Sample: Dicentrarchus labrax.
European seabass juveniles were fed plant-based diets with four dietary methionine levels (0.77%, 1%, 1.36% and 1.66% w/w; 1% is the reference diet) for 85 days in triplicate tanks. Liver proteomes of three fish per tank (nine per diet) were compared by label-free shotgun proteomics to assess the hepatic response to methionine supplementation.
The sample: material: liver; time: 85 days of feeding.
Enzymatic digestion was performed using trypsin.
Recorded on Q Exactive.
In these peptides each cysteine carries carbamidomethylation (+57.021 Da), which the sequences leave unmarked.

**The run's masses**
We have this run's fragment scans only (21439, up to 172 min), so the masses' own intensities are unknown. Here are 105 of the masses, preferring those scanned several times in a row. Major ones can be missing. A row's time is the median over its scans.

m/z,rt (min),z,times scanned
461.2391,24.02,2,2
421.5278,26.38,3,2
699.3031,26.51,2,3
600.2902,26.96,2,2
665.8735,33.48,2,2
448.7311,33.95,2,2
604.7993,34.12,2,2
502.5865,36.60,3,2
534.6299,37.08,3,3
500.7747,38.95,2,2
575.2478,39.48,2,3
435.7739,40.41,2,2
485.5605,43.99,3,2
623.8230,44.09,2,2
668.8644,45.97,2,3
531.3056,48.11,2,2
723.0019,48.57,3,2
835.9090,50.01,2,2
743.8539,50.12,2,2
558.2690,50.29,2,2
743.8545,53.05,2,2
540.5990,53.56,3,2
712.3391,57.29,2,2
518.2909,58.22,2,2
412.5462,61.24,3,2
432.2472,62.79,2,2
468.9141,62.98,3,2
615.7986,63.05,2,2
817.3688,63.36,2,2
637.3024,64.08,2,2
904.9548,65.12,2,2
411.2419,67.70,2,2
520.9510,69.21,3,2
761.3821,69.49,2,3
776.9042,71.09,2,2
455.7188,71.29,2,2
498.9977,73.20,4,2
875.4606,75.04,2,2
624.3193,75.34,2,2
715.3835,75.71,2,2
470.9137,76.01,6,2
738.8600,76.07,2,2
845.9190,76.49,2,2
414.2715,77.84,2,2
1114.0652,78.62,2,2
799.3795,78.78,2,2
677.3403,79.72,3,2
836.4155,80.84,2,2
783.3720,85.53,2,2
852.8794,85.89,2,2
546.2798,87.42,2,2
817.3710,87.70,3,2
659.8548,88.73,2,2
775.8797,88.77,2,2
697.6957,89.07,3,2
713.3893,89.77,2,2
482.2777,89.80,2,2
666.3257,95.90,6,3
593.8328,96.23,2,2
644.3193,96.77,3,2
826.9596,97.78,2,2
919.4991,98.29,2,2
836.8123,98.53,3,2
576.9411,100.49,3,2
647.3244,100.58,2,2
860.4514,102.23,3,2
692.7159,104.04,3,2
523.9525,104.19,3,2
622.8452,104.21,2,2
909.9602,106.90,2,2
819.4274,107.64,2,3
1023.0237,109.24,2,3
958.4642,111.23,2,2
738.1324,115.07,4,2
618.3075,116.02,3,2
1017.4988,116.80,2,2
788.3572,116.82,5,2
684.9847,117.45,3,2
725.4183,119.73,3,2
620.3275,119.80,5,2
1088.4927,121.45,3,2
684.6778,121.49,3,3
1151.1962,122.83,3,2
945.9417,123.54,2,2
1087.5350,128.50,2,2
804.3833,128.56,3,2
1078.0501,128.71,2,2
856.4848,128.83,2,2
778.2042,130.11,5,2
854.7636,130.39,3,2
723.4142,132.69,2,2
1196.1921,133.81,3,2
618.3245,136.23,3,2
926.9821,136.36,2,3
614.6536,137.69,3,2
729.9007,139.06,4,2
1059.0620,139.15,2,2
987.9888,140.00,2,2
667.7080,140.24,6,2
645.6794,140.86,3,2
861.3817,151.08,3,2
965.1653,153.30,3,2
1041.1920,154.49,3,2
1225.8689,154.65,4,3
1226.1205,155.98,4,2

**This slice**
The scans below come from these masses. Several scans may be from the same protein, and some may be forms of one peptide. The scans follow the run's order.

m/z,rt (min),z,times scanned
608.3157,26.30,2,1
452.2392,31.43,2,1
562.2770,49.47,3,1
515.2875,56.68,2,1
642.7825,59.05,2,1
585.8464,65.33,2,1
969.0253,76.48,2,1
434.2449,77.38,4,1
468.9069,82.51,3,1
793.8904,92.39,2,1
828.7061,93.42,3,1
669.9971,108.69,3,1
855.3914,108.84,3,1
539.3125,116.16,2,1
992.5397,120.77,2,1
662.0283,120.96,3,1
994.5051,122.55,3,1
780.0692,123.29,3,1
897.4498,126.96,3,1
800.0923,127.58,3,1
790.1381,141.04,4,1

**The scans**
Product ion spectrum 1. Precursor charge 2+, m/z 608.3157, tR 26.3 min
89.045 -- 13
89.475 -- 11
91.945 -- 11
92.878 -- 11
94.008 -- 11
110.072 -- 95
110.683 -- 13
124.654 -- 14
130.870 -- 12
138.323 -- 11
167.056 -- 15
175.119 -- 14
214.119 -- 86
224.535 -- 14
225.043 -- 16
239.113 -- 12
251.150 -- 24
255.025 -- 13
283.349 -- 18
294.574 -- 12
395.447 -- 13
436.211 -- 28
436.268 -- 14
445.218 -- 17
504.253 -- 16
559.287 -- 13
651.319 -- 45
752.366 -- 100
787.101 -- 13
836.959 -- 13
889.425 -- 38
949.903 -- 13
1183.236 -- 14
Best hit: VNIHTFNQSR
Est. probability: 0.99
Fragment annotation: 110.072 imm H | 175.119 y1 | 214.119 b2 | 239.113 internal-HT | 251.150 internal-IH | 436.211 y7-H2O++ | 445.218 y7++ | 504.253 y4 | 651.319 y5 | 752.366 y6 | 889.425 y7

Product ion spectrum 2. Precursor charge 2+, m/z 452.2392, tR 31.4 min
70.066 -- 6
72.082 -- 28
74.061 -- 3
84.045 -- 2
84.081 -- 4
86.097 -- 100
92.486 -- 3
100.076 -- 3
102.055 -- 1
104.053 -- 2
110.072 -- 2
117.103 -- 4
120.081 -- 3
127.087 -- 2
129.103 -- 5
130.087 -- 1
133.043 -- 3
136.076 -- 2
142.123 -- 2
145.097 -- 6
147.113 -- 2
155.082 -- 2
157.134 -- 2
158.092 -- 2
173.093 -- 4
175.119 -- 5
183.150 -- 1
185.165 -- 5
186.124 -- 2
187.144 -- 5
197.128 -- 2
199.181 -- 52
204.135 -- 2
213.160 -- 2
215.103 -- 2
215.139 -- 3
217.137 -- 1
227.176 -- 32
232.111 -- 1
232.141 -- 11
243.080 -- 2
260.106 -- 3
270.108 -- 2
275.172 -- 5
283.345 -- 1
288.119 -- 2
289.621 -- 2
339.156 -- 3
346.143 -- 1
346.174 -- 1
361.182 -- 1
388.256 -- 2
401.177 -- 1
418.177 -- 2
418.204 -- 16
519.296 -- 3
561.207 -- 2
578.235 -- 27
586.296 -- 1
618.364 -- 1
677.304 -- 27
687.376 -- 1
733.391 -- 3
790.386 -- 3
Best hit: LLVCGEGR
Est. probability: 0.99
Fragment annotation: 72.082 imm V | 84.045 imm E-H2O | 86.097 imm L/I | 102.055 imm E | 133.043 imm C(cam) | 158.092 y1-NH3 | 175.119 y1 | 185.165 internal-LV-CO | 199.181 a2 | 213.160 internal-LV | 227.176 b2 | 232.111 internal-VC-CO | 232.141 y2 | 260.106 internal-VC | 289.621 y5++ | 339.156 y6++ | 361.182 y3 | 401.177 y4-NH3 | 418.204 y4 | 561.207 y5-NH3 | 578.235 y5 | 677.304 y6 | 790.386 y7

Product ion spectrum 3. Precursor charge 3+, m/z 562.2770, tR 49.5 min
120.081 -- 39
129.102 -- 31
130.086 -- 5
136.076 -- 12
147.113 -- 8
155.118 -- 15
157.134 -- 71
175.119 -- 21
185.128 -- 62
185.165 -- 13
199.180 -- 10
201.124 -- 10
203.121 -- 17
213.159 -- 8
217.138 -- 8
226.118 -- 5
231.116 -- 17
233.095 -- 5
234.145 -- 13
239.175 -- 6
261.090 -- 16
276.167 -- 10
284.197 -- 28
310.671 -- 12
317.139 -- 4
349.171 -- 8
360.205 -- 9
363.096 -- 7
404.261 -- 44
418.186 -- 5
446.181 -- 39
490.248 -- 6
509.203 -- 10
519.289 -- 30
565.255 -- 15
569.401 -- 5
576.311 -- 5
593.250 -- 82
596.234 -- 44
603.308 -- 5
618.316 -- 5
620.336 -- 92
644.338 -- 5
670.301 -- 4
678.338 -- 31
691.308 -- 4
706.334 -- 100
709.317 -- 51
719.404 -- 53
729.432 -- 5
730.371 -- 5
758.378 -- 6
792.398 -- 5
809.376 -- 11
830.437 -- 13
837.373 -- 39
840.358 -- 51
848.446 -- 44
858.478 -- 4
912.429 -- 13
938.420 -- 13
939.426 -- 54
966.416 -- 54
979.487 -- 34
Best hit: RCEFIMEVTDKTR
Est. probability: 0.99
Fragment annotation: 120.081 imm F | 175.119 y1 | 201.124 internal-VT | 233.095 internal-ME-CO | 261.090 internal-ME | 276.167 y2 | 310.671 y5++ | 317.139 b2 | 360.205 y6++ | 404.261 y3 | 418.186 a3 | 446.181 b3 | 490.248 y8++ | 519.289 y4 | 565.255 a4 | 593.250 b4 | 603.308 y5-NH3 | 620.336 y5 | 678.338 a5 | 706.334 b5 | 719.404 y6 | 809.376 a6 | 830.437 y7-H2O | 837.373 b6 | 848.446 y7 | 938.420 a7 | 966.416 b7 | 979.487 y8

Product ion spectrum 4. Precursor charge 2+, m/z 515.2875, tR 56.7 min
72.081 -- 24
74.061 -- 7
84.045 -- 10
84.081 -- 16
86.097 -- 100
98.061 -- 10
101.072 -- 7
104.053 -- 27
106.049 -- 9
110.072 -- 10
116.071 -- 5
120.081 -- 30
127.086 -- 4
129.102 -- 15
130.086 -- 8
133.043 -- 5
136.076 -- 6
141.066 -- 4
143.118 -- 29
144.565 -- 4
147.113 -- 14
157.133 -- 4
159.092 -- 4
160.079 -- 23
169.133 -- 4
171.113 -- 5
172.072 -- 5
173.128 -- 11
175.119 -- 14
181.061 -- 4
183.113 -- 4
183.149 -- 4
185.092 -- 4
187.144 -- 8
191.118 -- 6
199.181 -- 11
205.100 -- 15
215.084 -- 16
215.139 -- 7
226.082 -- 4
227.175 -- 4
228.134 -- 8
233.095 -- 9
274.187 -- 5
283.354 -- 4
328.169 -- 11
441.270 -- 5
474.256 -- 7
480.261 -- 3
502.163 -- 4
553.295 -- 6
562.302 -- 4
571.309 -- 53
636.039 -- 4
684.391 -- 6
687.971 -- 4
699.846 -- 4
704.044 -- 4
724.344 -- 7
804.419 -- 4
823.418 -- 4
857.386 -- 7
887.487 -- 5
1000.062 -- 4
Best hit: MTILPPTEK
Est. probability: 0.99
Fragment annotation: 74.061 imm T | 84.045 imm E-H2O | 84.081 imm K-NH3 | 86.097 imm L/I | 104.053 imm M | 129.102 y1-H2O | 130.086 y1-NH3 | 147.113 y1 | 187.144 internal-TI-CO | 199.181 internal-IL-CO | 205.100 a2 | 215.084 b2-H2O | 215.139 internal-TI | 227.175 internal-IL | 233.095 b2 | 328.169 b3-H2O | 474.256 y4 | 553.295 y5-H2O | 571.309 y5 | 684.391 y6

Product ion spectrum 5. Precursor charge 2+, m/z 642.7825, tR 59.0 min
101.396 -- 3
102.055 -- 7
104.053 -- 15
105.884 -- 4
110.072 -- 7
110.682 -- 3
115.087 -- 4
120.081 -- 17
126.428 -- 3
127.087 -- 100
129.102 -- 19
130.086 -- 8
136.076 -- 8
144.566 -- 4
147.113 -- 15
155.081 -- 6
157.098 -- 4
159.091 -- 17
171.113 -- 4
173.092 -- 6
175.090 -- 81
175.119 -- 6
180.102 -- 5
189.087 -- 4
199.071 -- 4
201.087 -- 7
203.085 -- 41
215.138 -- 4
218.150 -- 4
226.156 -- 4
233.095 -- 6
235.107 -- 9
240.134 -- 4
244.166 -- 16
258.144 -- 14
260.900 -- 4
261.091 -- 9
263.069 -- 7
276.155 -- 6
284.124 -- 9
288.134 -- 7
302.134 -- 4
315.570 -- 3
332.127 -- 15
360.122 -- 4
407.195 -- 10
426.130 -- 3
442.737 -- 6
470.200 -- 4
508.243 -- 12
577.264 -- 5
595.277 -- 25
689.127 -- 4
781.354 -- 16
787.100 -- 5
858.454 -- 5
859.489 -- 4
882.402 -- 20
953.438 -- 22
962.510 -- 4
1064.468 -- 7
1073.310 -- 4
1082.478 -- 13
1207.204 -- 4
Best hit: AMEATWSTMEK
Est. probability: 0.99
Fragment annotation: 102.055 imm E | 104.053 imm M | 129.102 y1-H2O | 130.086 y1-NH3 | 147.113 y1 | 155.081 internal-AT-H2O | 159.091 imm W | 173.092 internal-AT | 175.090 a2 | 189.087 internal-ST | 201.087 internal-EA | 203.085 b2 | 233.095 internal-TM | 258.144 y2-H2O | 261.091 internal-ME | 276.155 y2 | 284.124 internal-EAT-H2O | 288.134 internal-TW | 302.134 internal-EAT | 332.127 b3 | 407.195 y3 | 508.243 y4 | 577.264 y5-H2O | 595.277 y5 | 781.354 y6 | 882.402 y7 | 953.438 y8 | 1064.468 y9-H2O | 1082.478 y9

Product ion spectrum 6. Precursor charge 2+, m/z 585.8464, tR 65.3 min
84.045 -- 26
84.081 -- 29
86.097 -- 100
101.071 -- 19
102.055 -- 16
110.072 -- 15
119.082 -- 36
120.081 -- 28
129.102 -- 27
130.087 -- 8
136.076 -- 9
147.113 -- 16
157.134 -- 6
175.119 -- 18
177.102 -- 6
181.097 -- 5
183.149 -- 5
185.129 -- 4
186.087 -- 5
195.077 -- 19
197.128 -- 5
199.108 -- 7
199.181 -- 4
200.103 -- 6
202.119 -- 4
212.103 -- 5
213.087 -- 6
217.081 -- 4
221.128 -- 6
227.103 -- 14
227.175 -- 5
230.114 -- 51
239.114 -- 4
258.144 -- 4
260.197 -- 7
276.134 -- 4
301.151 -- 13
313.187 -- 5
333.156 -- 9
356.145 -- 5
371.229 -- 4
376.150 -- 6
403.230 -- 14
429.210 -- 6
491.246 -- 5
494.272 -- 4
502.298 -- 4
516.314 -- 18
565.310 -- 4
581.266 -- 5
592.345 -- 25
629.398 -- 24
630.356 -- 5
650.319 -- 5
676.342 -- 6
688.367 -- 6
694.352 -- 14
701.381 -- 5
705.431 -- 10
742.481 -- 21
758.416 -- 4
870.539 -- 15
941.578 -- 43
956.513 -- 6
Best hit: TQAQLLIVER
Est. probability: 0.99
Fragment annotation: 84.045 imm E-H2O | 86.097 imm L/I | 101.071 imm Q | 102.055 imm E | 175.119 y1 | 199.181 internal-LL-CO | 200.103 internal-QA | 202.119 a2 | 212.103 b2-H2O | 213.087 b2-NH3 | 227.175 internal-LL | 230.114 b2 | 301.151 b3 | 313.187 internal-AQL | 403.230 y3 | 429.210 b4 | 516.314 y4 | 629.398 y5 | 742.481 y6 | 870.539 y7 | 941.578 y8

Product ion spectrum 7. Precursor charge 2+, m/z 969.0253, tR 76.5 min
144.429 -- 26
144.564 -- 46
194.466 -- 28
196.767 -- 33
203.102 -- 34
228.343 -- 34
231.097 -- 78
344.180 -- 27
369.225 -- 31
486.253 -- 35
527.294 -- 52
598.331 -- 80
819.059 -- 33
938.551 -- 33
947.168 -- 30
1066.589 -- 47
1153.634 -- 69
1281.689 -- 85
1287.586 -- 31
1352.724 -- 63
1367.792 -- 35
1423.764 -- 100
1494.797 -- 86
Best hit: TELVAAAQSQQLVATGPPR
Est. probability: 0.99
Fragment annotation: 203.102 a2 | 231.097 b2 | 344.180 b3 | 369.225 y3 | 527.294 y5 | 598.331 y6 | 938.551 y9 | 1066.589 y10 | 1153.634 y11 | 1281.689 y12 | 1352.724 y13 | 1423.764 y14 | 1494.797 y15

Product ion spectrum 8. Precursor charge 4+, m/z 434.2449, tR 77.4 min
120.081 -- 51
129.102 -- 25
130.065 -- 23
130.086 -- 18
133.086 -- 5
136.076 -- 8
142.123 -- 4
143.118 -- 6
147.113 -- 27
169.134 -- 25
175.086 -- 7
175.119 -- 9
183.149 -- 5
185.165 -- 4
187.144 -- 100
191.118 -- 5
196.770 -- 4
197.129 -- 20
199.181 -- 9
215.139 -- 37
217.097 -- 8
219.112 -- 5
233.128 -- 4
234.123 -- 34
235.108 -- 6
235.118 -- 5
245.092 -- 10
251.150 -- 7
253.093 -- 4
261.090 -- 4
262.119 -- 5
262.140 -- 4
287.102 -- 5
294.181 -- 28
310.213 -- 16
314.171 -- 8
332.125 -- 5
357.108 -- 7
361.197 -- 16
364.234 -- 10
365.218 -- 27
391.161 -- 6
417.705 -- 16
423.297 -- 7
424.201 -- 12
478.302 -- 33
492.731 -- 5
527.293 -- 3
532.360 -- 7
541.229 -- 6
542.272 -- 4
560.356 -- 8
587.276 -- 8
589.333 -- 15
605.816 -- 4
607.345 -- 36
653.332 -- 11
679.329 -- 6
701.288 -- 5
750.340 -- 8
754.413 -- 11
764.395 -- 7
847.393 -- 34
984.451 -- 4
Best hit: TLLPVLLHPYSTHDK
Est. probability: 0.99
Fragment annotation: 129.102 y1-H2O | 130.086 y1-NH3 | 136.076 imm Y | 147.113 y1 | 187.144 a2 | 197.129 b2-H2O | 215.139 b2 | 262.140 y2 | 310.213 b3-H2O | 364.234 internal-LLH | 423.297 internal-LLPV | 424.201 y7++ | 492.731 y8++ | 560.356 internal-PVLLH | 587.276 y5 | 605.816 y10++ | 701.288 internal-PYSTHD | 750.340 y6 | 847.393 y7 | 984.451 y8

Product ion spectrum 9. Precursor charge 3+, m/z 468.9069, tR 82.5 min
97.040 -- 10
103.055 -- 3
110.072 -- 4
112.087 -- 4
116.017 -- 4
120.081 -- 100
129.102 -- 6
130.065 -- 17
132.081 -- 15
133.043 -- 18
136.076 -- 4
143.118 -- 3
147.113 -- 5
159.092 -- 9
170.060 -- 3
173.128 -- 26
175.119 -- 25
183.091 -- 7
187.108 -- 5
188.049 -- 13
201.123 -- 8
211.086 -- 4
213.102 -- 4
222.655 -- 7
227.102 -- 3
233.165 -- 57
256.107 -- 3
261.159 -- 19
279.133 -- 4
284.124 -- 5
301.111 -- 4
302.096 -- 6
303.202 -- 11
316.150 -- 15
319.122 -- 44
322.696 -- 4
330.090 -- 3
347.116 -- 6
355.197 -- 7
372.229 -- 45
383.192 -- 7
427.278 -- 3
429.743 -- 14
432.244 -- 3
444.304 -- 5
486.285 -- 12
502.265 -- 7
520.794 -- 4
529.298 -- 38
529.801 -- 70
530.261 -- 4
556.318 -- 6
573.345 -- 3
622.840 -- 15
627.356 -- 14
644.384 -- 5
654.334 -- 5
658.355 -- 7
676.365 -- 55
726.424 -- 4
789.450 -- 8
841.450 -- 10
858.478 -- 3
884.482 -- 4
Best hit: CWSLDVAELRR
Est. probability: 0.99
Fragment annotation: 112.087 imm R-NH3 | 133.043 a1 | 159.092 imm W | 175.119 y1 | 222.655 y3++ | 316.150 internal-SLD | 319.122 a2 | 322.696 y5++ | 347.116 b2 | 372.229 y6++ | 427.278 y3-NH3 | 429.743 y7++ | 444.304 y3 | 486.285 y8++ | 520.794 y9-H2O++ | 529.801 y9++ | 556.318 y4-NH3 | 573.345 y4 | 622.840 y10++ | 627.356 y5-NH3 | 644.384 y5 | 726.424 y6-NH3 | 841.450 y7-NH3 | 858.478 y7
Looks chimeric with: FLFPEGVK (2+, m/z 468.76): 147.113 y1 | 261.159 b2 | 303.202 y3 | 432.244 y4 | 529.298 y5 | 676.365 y6 | 789.450 y7

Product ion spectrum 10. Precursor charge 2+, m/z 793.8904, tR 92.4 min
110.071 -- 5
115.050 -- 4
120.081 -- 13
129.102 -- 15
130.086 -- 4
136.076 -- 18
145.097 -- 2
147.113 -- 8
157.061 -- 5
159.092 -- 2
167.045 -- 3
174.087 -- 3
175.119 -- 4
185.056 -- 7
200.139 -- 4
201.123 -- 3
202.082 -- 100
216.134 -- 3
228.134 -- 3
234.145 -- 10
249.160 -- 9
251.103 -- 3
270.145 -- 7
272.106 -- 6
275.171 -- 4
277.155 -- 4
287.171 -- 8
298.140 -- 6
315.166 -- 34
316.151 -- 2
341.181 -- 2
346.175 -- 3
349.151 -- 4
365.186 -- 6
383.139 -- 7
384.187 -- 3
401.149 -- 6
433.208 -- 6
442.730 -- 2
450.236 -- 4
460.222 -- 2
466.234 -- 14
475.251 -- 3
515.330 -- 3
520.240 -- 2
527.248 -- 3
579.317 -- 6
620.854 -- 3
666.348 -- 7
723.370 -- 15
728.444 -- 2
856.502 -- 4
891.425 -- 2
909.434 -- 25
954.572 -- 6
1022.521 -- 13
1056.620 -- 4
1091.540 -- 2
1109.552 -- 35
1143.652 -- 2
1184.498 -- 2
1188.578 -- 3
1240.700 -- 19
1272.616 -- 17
Best hit: SNLYSLDAGSLTMSK
Est. probability: 0.99
Fragment annotation: 129.102 y1-H2O | 130.086 y1-NH3 | 136.076 imm Y | 147.113 y1 | 174.087 a2 | 185.056 b2-NH3 | 200.139 internal-NL-CO | 201.123 internal-SL | 202.082 b2 | 216.134 y2-H2O | 228.134 internal-NL | 234.145 y2 | 249.160 internal-LY-CO | 251.103 internal-YS | 277.155 internal-LY | 287.171 a3 | 298.140 b3-NH3 | 315.166 b3 | 316.151 internal-SLD | 365.186 y3 | 433.208 internal-SLTM | 460.222 b4-H2O | 466.234 y4 | 579.317 y5 | 666.348 y6 | 723.370 y7 | 891.425 y9-H2O | 909.434 y9 | 1022.521 y10 | 1091.540 y11-H2O | 1109.552 y11 | 1272.616 y12

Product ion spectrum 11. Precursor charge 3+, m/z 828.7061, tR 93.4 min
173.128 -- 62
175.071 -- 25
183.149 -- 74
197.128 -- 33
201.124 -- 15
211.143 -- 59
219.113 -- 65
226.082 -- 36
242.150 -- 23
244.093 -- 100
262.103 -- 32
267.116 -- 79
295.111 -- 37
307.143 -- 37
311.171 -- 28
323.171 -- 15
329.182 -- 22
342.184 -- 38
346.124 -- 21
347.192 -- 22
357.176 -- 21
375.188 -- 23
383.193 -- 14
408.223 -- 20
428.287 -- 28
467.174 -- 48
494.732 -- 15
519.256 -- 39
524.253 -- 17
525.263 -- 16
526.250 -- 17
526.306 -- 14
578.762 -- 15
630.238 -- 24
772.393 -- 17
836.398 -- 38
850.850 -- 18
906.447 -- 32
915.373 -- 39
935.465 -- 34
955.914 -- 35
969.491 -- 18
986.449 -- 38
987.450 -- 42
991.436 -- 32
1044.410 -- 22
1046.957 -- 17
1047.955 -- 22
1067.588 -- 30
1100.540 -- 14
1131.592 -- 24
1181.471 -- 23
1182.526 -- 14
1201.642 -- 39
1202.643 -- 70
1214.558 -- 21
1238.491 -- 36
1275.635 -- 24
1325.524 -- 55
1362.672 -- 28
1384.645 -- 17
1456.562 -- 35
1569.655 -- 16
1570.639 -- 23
Best hit: SSSLQAPIMLMSGHEGEVYCCK
Est. probability: 0.99
Fragment annotation: 175.071 b2 | 244.093 b3-H2O | 262.103 b3 | 307.143 y2 | 311.171 internal-SLQ-H2O | 329.182 internal-SLQ | 342.184 internal-PIM | 347.192 a4 | 357.176 b4-H2O | 375.188 b4 | 467.174 y3 | 630.238 y4 | 850.850 y14++ | 915.373 y7 | 955.914 y16++ | 991.436 y17++ | 1044.410 y8 | 1046.957 y18-NH3++ | 1181.471 y9 | 1238.491 y10 | 1325.524 y11 | 1456.562 y12 | 1569.655 y13

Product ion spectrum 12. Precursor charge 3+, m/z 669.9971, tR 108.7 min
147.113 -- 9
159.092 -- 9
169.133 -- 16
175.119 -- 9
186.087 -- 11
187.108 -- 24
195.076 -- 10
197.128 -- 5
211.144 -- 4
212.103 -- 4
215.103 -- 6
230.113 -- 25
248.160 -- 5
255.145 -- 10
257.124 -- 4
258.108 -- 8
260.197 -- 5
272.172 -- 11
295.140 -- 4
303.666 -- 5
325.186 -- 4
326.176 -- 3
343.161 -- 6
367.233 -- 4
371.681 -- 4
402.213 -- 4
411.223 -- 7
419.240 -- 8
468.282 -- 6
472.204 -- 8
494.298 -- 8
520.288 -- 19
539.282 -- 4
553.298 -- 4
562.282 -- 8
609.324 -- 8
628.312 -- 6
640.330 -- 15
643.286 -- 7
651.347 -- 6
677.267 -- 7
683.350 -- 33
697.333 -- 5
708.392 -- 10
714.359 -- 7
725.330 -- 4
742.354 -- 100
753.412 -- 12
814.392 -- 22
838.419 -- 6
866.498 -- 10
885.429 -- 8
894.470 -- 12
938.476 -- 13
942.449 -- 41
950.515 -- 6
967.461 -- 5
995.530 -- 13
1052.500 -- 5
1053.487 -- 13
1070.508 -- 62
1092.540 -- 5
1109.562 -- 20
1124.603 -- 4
Best hit: VPGITCNPVQGAMYTFPR
Est. probability: 0.99
Fragment annotation: 169.133 a2 | 175.119 y1 | 186.087 internal-QG | 197.128 b2 | 212.103 internal-NP | 255.145 y2-NH3 | 257.124 internal-QGA | 272.172 y2 | 325.186 internal-PVQ | 367.233 b4 | 402.213 y3-NH3 | 419.240 y3 | 468.282 b5 | 520.288 y4 | 628.312 b6 | 643.286 internal-PGITCN | 683.350 y5 | 714.359 a7 | 725.330 b7-NH3 | 742.354 b7 | 814.392 y6 | 885.429 y7 | 938.476 b9 | 942.449 y8 | 1052.500 y9-H2O | 1053.487 y9-NH3 | 1070.508 y9

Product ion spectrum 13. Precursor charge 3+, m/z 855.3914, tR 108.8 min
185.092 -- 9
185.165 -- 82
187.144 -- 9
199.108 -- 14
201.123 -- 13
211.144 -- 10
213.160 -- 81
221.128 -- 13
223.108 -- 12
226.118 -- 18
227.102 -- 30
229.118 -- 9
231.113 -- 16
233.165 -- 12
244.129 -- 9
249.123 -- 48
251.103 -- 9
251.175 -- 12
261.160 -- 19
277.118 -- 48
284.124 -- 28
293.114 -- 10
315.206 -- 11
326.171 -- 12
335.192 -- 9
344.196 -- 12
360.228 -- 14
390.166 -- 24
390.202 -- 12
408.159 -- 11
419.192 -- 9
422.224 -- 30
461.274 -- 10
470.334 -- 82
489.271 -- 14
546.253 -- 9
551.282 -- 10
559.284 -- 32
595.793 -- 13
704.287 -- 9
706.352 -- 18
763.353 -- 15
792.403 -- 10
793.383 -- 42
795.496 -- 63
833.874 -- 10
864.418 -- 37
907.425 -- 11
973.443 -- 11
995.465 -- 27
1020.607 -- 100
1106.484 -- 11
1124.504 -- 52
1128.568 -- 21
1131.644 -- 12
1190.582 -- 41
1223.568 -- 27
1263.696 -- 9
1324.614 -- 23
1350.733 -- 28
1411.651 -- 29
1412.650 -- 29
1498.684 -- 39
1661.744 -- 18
Best hit: VLFEMGPEYSSTVEMASFHSTSK
Est. probability: 0.99
Fragment annotation: 185.165 a2 | 213.160 b2 | 284.124 internal-GPE | 335.192 y3 | 360.228 b3 | 390.166 internal-PEY | 390.202 internal-LFE | 408.159 internal-FEM | 422.224 y4 | 461.274 a4 | 489.271 b4 | 559.284 y5 | 706.352 y6 | 793.383 y7 | 864.418 y8 | 995.465 y9 | 1106.484 y10-H2O | 1124.504 y10 | 1223.568 y11 | 1324.614 y12 | 1411.651 y13 | 1412.650 y13 13C | 1498.684 y14 | 1661.744 y15

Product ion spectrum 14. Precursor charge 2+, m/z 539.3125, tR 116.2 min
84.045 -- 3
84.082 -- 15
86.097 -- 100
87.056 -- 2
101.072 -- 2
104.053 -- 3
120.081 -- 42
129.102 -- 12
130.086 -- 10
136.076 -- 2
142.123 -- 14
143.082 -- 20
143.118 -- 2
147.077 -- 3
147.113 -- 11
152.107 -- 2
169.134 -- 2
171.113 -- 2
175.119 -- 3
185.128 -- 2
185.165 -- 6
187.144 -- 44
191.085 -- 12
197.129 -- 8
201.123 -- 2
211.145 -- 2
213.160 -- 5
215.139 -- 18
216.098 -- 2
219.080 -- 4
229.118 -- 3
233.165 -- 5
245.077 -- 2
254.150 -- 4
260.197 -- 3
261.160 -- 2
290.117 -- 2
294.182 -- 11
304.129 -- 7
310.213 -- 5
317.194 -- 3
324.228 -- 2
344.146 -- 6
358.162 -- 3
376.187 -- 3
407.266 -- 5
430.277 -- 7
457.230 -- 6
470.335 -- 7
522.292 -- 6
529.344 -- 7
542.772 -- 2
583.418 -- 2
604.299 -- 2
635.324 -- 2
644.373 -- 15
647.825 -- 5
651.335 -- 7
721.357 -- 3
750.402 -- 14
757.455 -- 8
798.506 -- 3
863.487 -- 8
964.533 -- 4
Best hit: ITIVEDLFK
Est. probability: 0.99
Fragment annotation: 84.045 imm E-H2O | 84.082 imm K-NH3 | 86.097 imm L/I | 120.081 imm F | 129.102 y1-H2O | 130.086 y1-NH3 | 147.113 y1 | 185.165 internal-IV-CO | 187.144 a2 | 197.129 b2-H2O | 201.123 internal-VE-CO | 213.160 internal-IV | 215.139 b2 | 229.118 internal-VE | 233.165 internal-LF-CO | 245.077 internal-ED | 261.160 internal-LF | 294.182 y2 | 310.213 b3-H2O | 344.146 internal-VED | 358.162 internal-EDL | 376.187 internal-DLF | 407.266 y3 | 457.230 internal-IVED | 522.292 y4 | 651.335 y5 | 750.402 y6 | 863.487 y7 | 964.533 y8

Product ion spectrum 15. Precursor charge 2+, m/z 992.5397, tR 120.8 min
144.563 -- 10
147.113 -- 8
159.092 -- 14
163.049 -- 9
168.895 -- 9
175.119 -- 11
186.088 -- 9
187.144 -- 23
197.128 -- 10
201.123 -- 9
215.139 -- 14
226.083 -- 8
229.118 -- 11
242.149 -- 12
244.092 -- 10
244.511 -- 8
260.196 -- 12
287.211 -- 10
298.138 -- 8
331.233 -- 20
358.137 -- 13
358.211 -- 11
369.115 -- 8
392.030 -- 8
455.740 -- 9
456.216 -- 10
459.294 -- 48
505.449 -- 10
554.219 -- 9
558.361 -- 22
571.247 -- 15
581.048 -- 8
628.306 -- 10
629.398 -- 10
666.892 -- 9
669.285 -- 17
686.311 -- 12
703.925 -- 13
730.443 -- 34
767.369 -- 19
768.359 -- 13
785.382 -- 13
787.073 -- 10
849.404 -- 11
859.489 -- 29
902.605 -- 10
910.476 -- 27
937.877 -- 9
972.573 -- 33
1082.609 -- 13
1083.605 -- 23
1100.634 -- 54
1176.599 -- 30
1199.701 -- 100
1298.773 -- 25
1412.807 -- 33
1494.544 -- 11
Best hit: TLDGGQNVVQLETAVGAAIK
Est. probability: 0.99
Fragment annotation: 147.113 y1 | 186.088 internal-GQ | 187.144 a2 | 197.128 b2-H2O | 201.123 internal-LD-CO | 215.139 b2 | 229.118 internal-LD | 242.149 internal-QL | 260.196 y2 | 331.233 y3 | 358.137 internal-DGGQ | 459.294 y5 | 558.361 y6 | 629.398 y7 | 669.285 b7-NH3 | 686.311 b7 | 730.443 y8 | 767.369 b8-H2O | 768.359 b8-NH3 | 785.382 b8 | 859.489 y9 | 972.573 y10 | 1083.605 y11-NH3 | 1100.634 y11 | 1199.701 y12 | 1298.773 y13 | 1412.807 y14

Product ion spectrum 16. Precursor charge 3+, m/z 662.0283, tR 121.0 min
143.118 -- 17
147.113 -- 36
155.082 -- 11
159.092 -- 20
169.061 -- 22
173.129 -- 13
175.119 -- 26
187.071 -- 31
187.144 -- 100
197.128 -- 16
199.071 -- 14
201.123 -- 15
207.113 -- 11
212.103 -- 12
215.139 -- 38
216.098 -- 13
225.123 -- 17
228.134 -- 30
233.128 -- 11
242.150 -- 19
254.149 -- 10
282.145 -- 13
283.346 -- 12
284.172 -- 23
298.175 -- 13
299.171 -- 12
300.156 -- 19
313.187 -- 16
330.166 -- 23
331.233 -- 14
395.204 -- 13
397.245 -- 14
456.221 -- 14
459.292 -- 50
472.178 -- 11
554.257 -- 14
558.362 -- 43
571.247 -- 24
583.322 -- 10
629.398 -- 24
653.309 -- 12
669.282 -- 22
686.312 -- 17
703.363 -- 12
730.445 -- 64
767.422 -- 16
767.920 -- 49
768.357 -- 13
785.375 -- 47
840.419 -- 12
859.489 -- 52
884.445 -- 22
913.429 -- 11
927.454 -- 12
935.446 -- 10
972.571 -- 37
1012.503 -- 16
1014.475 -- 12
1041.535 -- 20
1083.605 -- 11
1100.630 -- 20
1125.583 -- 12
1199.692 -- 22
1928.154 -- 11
The same neutral mass as scan 15, in a different charge state and at about the same time. Recurring here: scan 15's y5, y6, y7, y8, y9, y10, y11 and y12.
Best hit: TLDGGQNVVQLETAVGAAIK
Est. probability: 0.99
Fragment annotation: 147.113 y1 | 187.144 a2 | 197.128 b2-H2O | 215.139 b2 | 228.134 internal-VQ | 242.150 internal-QL | 299.171 internal-AVGA | 313.187 internal-NVV | 330.166 b3 | 331.233 y3 | 459.292 y5 | 554.257 b6-H2O | 558.362 y6 | 629.398 y7 | 669.282 b7-NH3 | 686.312 b7 | 730.445 y8 | 768.357 b8-NH3 | 785.375 b8 | 859.489 y9 | 884.445 b9 | 972.571 y10 | 1012.503 b10 | 1083.605 y11-NH3 | 1100.630 y11 | 1125.583 b11 | 1199.692 y12

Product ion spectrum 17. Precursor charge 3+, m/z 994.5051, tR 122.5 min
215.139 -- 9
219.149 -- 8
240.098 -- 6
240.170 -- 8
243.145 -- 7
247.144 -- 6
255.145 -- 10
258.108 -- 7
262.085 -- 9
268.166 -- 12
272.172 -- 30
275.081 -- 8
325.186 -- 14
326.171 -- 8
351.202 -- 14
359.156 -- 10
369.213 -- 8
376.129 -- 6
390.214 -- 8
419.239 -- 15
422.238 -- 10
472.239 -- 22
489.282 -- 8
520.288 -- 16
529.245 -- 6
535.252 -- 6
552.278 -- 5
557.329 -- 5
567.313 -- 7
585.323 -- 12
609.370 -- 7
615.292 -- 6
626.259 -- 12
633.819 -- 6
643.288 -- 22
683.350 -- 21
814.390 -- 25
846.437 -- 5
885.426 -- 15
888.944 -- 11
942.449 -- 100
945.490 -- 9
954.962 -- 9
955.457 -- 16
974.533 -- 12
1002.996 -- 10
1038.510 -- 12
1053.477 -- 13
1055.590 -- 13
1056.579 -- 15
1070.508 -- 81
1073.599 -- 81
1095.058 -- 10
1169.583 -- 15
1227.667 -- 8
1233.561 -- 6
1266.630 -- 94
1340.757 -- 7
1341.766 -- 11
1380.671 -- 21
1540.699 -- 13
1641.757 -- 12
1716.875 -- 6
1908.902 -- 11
Against scan 12, the neutral mass is about 973.52 Da heavier. Recurring here: scan 12's y2, y3, y4, y5, y6, y7, y8 and y9. Moved by the same mass: that scan's b4 to 1340.757 (b12 here).
Best hit: LTEQIFNKVPGITCNPVQGAMYTFPR
Est. probability: 0.99
Fragment annotation: 215.139 b2 | 240.098 internal-EQ-H2O | 243.145 internal-NK | 255.145 y2-NH3 | 258.108 internal-EQ | 262.085 internal-TC | 268.166 internal-PGI | 272.172 y2 | 275.081 internal-CN | 325.186 internal-PVQ | 326.171 b3-H2O | 359.156 internal-TEQ | 369.213 internal-PGIT | 376.129 internal-TCN | 390.214 internal-FNK | 419.239 y3 | 472.239 b4 | 489.282 internal-FNKV | 520.288 y4 | 529.245 internal-PGITC | 557.329 a5 | 567.313 b5-H2O | 585.323 b5 | 633.819 y11++ | 643.288 internal-PGITCN | 683.350 y5 | 814.390 y6 | 846.437 b7 | 885.426 y7 | 942.449 y8 | 954.962 y17++ | 955.457 y17++ 13C | 974.533 b8 | 1053.477 y9-NH3 | 1055.590 b9-H2O | 1056.579 b9-NH3 | 1070.508 y9 | 1073.599 b9 | 1169.583 y10 | 1227.667 b11 | 1266.630 y11 | 1340.757 b12 | 1341.766 b12 13C | 1380.671 y12 | 1540.699 y13 | 1641.757 y14 | 1908.902 y17

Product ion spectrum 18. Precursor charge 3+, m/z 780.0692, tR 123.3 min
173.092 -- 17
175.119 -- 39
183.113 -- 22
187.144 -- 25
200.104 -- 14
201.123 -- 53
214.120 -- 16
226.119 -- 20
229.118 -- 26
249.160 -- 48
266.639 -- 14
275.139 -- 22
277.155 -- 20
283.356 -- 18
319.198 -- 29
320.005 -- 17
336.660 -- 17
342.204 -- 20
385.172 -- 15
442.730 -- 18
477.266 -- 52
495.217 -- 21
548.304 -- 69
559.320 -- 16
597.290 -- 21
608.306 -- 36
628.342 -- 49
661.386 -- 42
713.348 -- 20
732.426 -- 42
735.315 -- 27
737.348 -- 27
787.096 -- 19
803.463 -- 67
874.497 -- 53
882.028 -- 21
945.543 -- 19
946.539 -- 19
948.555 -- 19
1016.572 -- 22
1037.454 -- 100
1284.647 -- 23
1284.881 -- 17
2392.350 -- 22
Best hit: LEHDIEEGNIATAAAAALASAATK
Est. probability: 0.99
Fragment annotation: 173.092 internal-AT | 201.123 internal-DI-CO | 214.120 internal-AAA | 229.118 internal-DI | 319.198 y3 | 477.266 y5 | 495.217 b4 | 548.304 y6 | 559.320 y13++ | 608.306 b5 | 661.386 y7 | 732.426 y8 | 737.348 b6 | 803.463 y9 | 874.497 y10 | 945.543 y11 | 946.539 y11 13C | 1016.572 y12 | 1037.454 b9

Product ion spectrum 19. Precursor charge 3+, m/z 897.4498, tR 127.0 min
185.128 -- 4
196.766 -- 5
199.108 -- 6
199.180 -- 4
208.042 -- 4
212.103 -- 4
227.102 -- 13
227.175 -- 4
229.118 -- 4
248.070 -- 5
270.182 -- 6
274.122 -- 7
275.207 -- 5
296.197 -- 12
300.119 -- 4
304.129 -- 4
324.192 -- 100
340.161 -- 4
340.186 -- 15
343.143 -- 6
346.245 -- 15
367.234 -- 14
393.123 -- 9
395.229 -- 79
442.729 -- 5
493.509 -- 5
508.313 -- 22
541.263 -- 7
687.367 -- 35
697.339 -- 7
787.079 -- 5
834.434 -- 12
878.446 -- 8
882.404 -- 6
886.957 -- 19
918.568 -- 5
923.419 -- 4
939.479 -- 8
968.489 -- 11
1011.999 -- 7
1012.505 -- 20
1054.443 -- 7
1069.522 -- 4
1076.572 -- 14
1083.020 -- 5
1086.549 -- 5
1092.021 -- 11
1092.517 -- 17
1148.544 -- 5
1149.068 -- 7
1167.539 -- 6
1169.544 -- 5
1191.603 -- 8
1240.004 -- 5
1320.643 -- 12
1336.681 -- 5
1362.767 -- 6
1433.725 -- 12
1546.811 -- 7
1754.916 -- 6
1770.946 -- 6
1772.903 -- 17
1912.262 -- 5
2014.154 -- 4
Best hit: (-17.03)-QVLALCSYPELLEDNKFPEDAKK
Est. probability: 0.99
Fragment annotation: 185.128 internal-LA | 199.108 internal-PE-CO | 199.180 internal-LL-CO | 227.102 internal-PE | 227.175 internal-LL | 248.070 internal-CS | 274.122 internal-LC | 275.207 y2 | 296.197 a3 | 324.192 b3 | 340.186 internal-PEL | 346.245 y3 | 367.234 a4 | 395.229 b4 | 508.313 b5 | 541.263 internal-PEDAK | 687.367 y6 | 697.339 internal-PELLED | 834.434 y7 | 878.446 y15-NH3++ | 886.957 y15++ | 968.489 y16++ | 1011.999 y17++ | 1076.572 y9 | 1083.020 y18-H2O++ | 1092.021 y18++ | 1092.517 y18++ 13C | 1191.603 y10 | 1320.643 y11 | 1433.725 y12 | 1546.811 y13 | 1772.903 y15

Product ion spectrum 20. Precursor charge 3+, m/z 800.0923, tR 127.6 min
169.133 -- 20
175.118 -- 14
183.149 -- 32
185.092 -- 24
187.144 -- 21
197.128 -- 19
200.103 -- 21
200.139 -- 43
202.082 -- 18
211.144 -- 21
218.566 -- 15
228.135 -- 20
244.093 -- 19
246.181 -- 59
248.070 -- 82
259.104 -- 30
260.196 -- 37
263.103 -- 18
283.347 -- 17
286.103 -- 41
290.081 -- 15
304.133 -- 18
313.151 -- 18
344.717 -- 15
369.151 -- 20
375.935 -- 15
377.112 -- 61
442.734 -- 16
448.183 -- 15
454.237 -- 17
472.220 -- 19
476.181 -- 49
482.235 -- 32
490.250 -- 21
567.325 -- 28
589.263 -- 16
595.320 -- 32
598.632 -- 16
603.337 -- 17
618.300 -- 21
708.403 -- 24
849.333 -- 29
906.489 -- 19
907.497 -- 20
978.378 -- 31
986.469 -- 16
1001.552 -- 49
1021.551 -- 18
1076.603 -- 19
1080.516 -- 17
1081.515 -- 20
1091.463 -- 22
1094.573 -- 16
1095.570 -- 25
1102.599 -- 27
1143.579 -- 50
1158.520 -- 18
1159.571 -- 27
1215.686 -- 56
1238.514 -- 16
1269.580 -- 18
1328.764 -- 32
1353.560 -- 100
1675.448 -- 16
Best hit: SCEVIIGSSHILTPTSLLDDIK
Est. probability: 0.99
Fragment annotation: 248.070 b2 | 260.196 y2 | 369.151 internal-GSSH | 377.112 b3 | 448.183 a4 | 476.181 b4 | 490.250 y4 | 589.263 b5 | 603.337 y5 | 1001.552 y9 | 1102.599 y10 | 1215.686 y11 | 1328.764 y12

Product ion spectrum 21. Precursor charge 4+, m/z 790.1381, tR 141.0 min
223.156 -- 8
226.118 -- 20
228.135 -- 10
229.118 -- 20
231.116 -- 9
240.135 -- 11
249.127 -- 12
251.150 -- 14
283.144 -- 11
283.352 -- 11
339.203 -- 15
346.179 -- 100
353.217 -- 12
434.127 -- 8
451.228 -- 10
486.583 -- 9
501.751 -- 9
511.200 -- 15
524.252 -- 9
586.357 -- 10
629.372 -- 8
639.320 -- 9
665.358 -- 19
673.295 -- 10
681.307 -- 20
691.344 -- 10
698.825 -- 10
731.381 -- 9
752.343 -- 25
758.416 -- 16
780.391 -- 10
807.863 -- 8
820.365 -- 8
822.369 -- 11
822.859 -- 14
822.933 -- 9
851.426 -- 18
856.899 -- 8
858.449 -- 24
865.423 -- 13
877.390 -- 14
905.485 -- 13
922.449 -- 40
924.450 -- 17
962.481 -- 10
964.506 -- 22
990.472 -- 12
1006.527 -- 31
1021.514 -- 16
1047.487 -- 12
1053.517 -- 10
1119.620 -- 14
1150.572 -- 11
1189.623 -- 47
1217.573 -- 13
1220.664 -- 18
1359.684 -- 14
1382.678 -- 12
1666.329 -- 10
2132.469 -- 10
Best hit: HLDYLIHCTNEMNVNIPQLADTLFER via the M+1 peak
Est. probability: 0.85
Alternative assignments: other, probability 0.15
Fragment annotation: 223.156 a2 | 226.118 y3++ | 251.150 b2 | 339.203 internal-IPQ | 451.228 y3 | 665.358 y5 | 698.825 b11++ | 758.416 y13++ | 780.391 y6 | 851.426 y7 | 964.506 y8 | 1189.623 y10

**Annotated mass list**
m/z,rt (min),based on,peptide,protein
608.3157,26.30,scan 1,VNIHTFNQSR,UTP--glucose-1-phosphate uridylyltransferase (A0A8P4GLJ1)
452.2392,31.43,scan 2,LLVCGEGR,si:ch211-217a12.1
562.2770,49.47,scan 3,RCEFIMEVTDKTR,UTP--glucose-1-phosphate uridylyltransferase (A0A8P4GLJ1)
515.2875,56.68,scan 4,MTILPPTEK,si:ch211-217a12.1
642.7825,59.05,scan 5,AMEATWSTMEK,ubtf
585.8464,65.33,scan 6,TQAQLLIVER,stxbp3
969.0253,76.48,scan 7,TELVAAAQSQQLVATGPPR,snrnp40
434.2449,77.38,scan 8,TLLPVLLHPYSTHDK,stxbp3
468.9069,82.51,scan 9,CWSLDVAELRR,si:ch211-217a12.1
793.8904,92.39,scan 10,SNLYSLDAGSLTMSK,UTP--glucose-1-phosphate uridylyltransferase (A0A8P4GLJ1)
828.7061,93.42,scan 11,SSSLQAPIMLMSGHEGEVYCCK,snrnp40
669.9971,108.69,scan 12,VPGITCNPVQGAMYTFPR,si:ch211-217a12.1
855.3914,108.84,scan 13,VLFEMGPEYSSTVEMASFHSTSK,si:ch211-217a12.1
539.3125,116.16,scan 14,ITIVEDLFK,stxbp3
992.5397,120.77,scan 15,TLDGGQNVVQLETAVGAAIK,a variant or close relative of UTP--glucose-1-phosphate uridylyltransferase (A0A8P4GLJ1)
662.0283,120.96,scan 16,TLDGGQNVVQLETAVGAAIK,a variant or close relative of UTP--glucose-1-phosphate uridylyltransferase (A0A8P4GLJ1)
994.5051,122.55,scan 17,LTEQIFNKVPGITCNPVQGAMYTFPR,si:ch211-217a12.1
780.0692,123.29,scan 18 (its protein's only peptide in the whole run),LEHDIEEGNIATAAAAALASAATK,smarcc1a (rests on one peptide)
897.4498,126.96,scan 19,(-17.03)-QVLALCSYPELLEDNKFPEDAKK,si:ch211-217a12.1
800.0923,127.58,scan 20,SCEVIIGSSHILTPTSLLDDIK,stxbp3
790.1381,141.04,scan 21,HLDYLIHCTNEMNVNIPQLADTLFER via the M+1 peak,si:ch211-200p22.4

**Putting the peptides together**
- Scans 1, 3, 10, 15 and 16: 4 peptides of UTP--glucose-1-phosphate uridylyltransferase (LOC127355046, A0A8P4GLJ1) or of its close relatives.
- Scans 2, 4, 9, 12, 13, 17 and 19: 7 peptides of Alanine aminotransferase 1 (si:ch211-217a12.1, A0A8C4NQU9). These scans cover residues 137-159, 223-230, 266-276, 345-367, 445-470 and 521-529 of its 549 residues.
- Scans 6, 8, 14 and 20: 4 peptides of Syntaxin binding protein 3 (stxbp3, A0A8C4GL94). These scans cover residues 58-66, 226-235, 385-399 and 553-574 of its 592 residues.
- Scans 7 and 11: 2 peptides of U5 small nuclear ribonucleoprotein 40 kDa protein (snrnp40, A0A8C4EI41). These scans cover residues 23-63 of its 420 residues.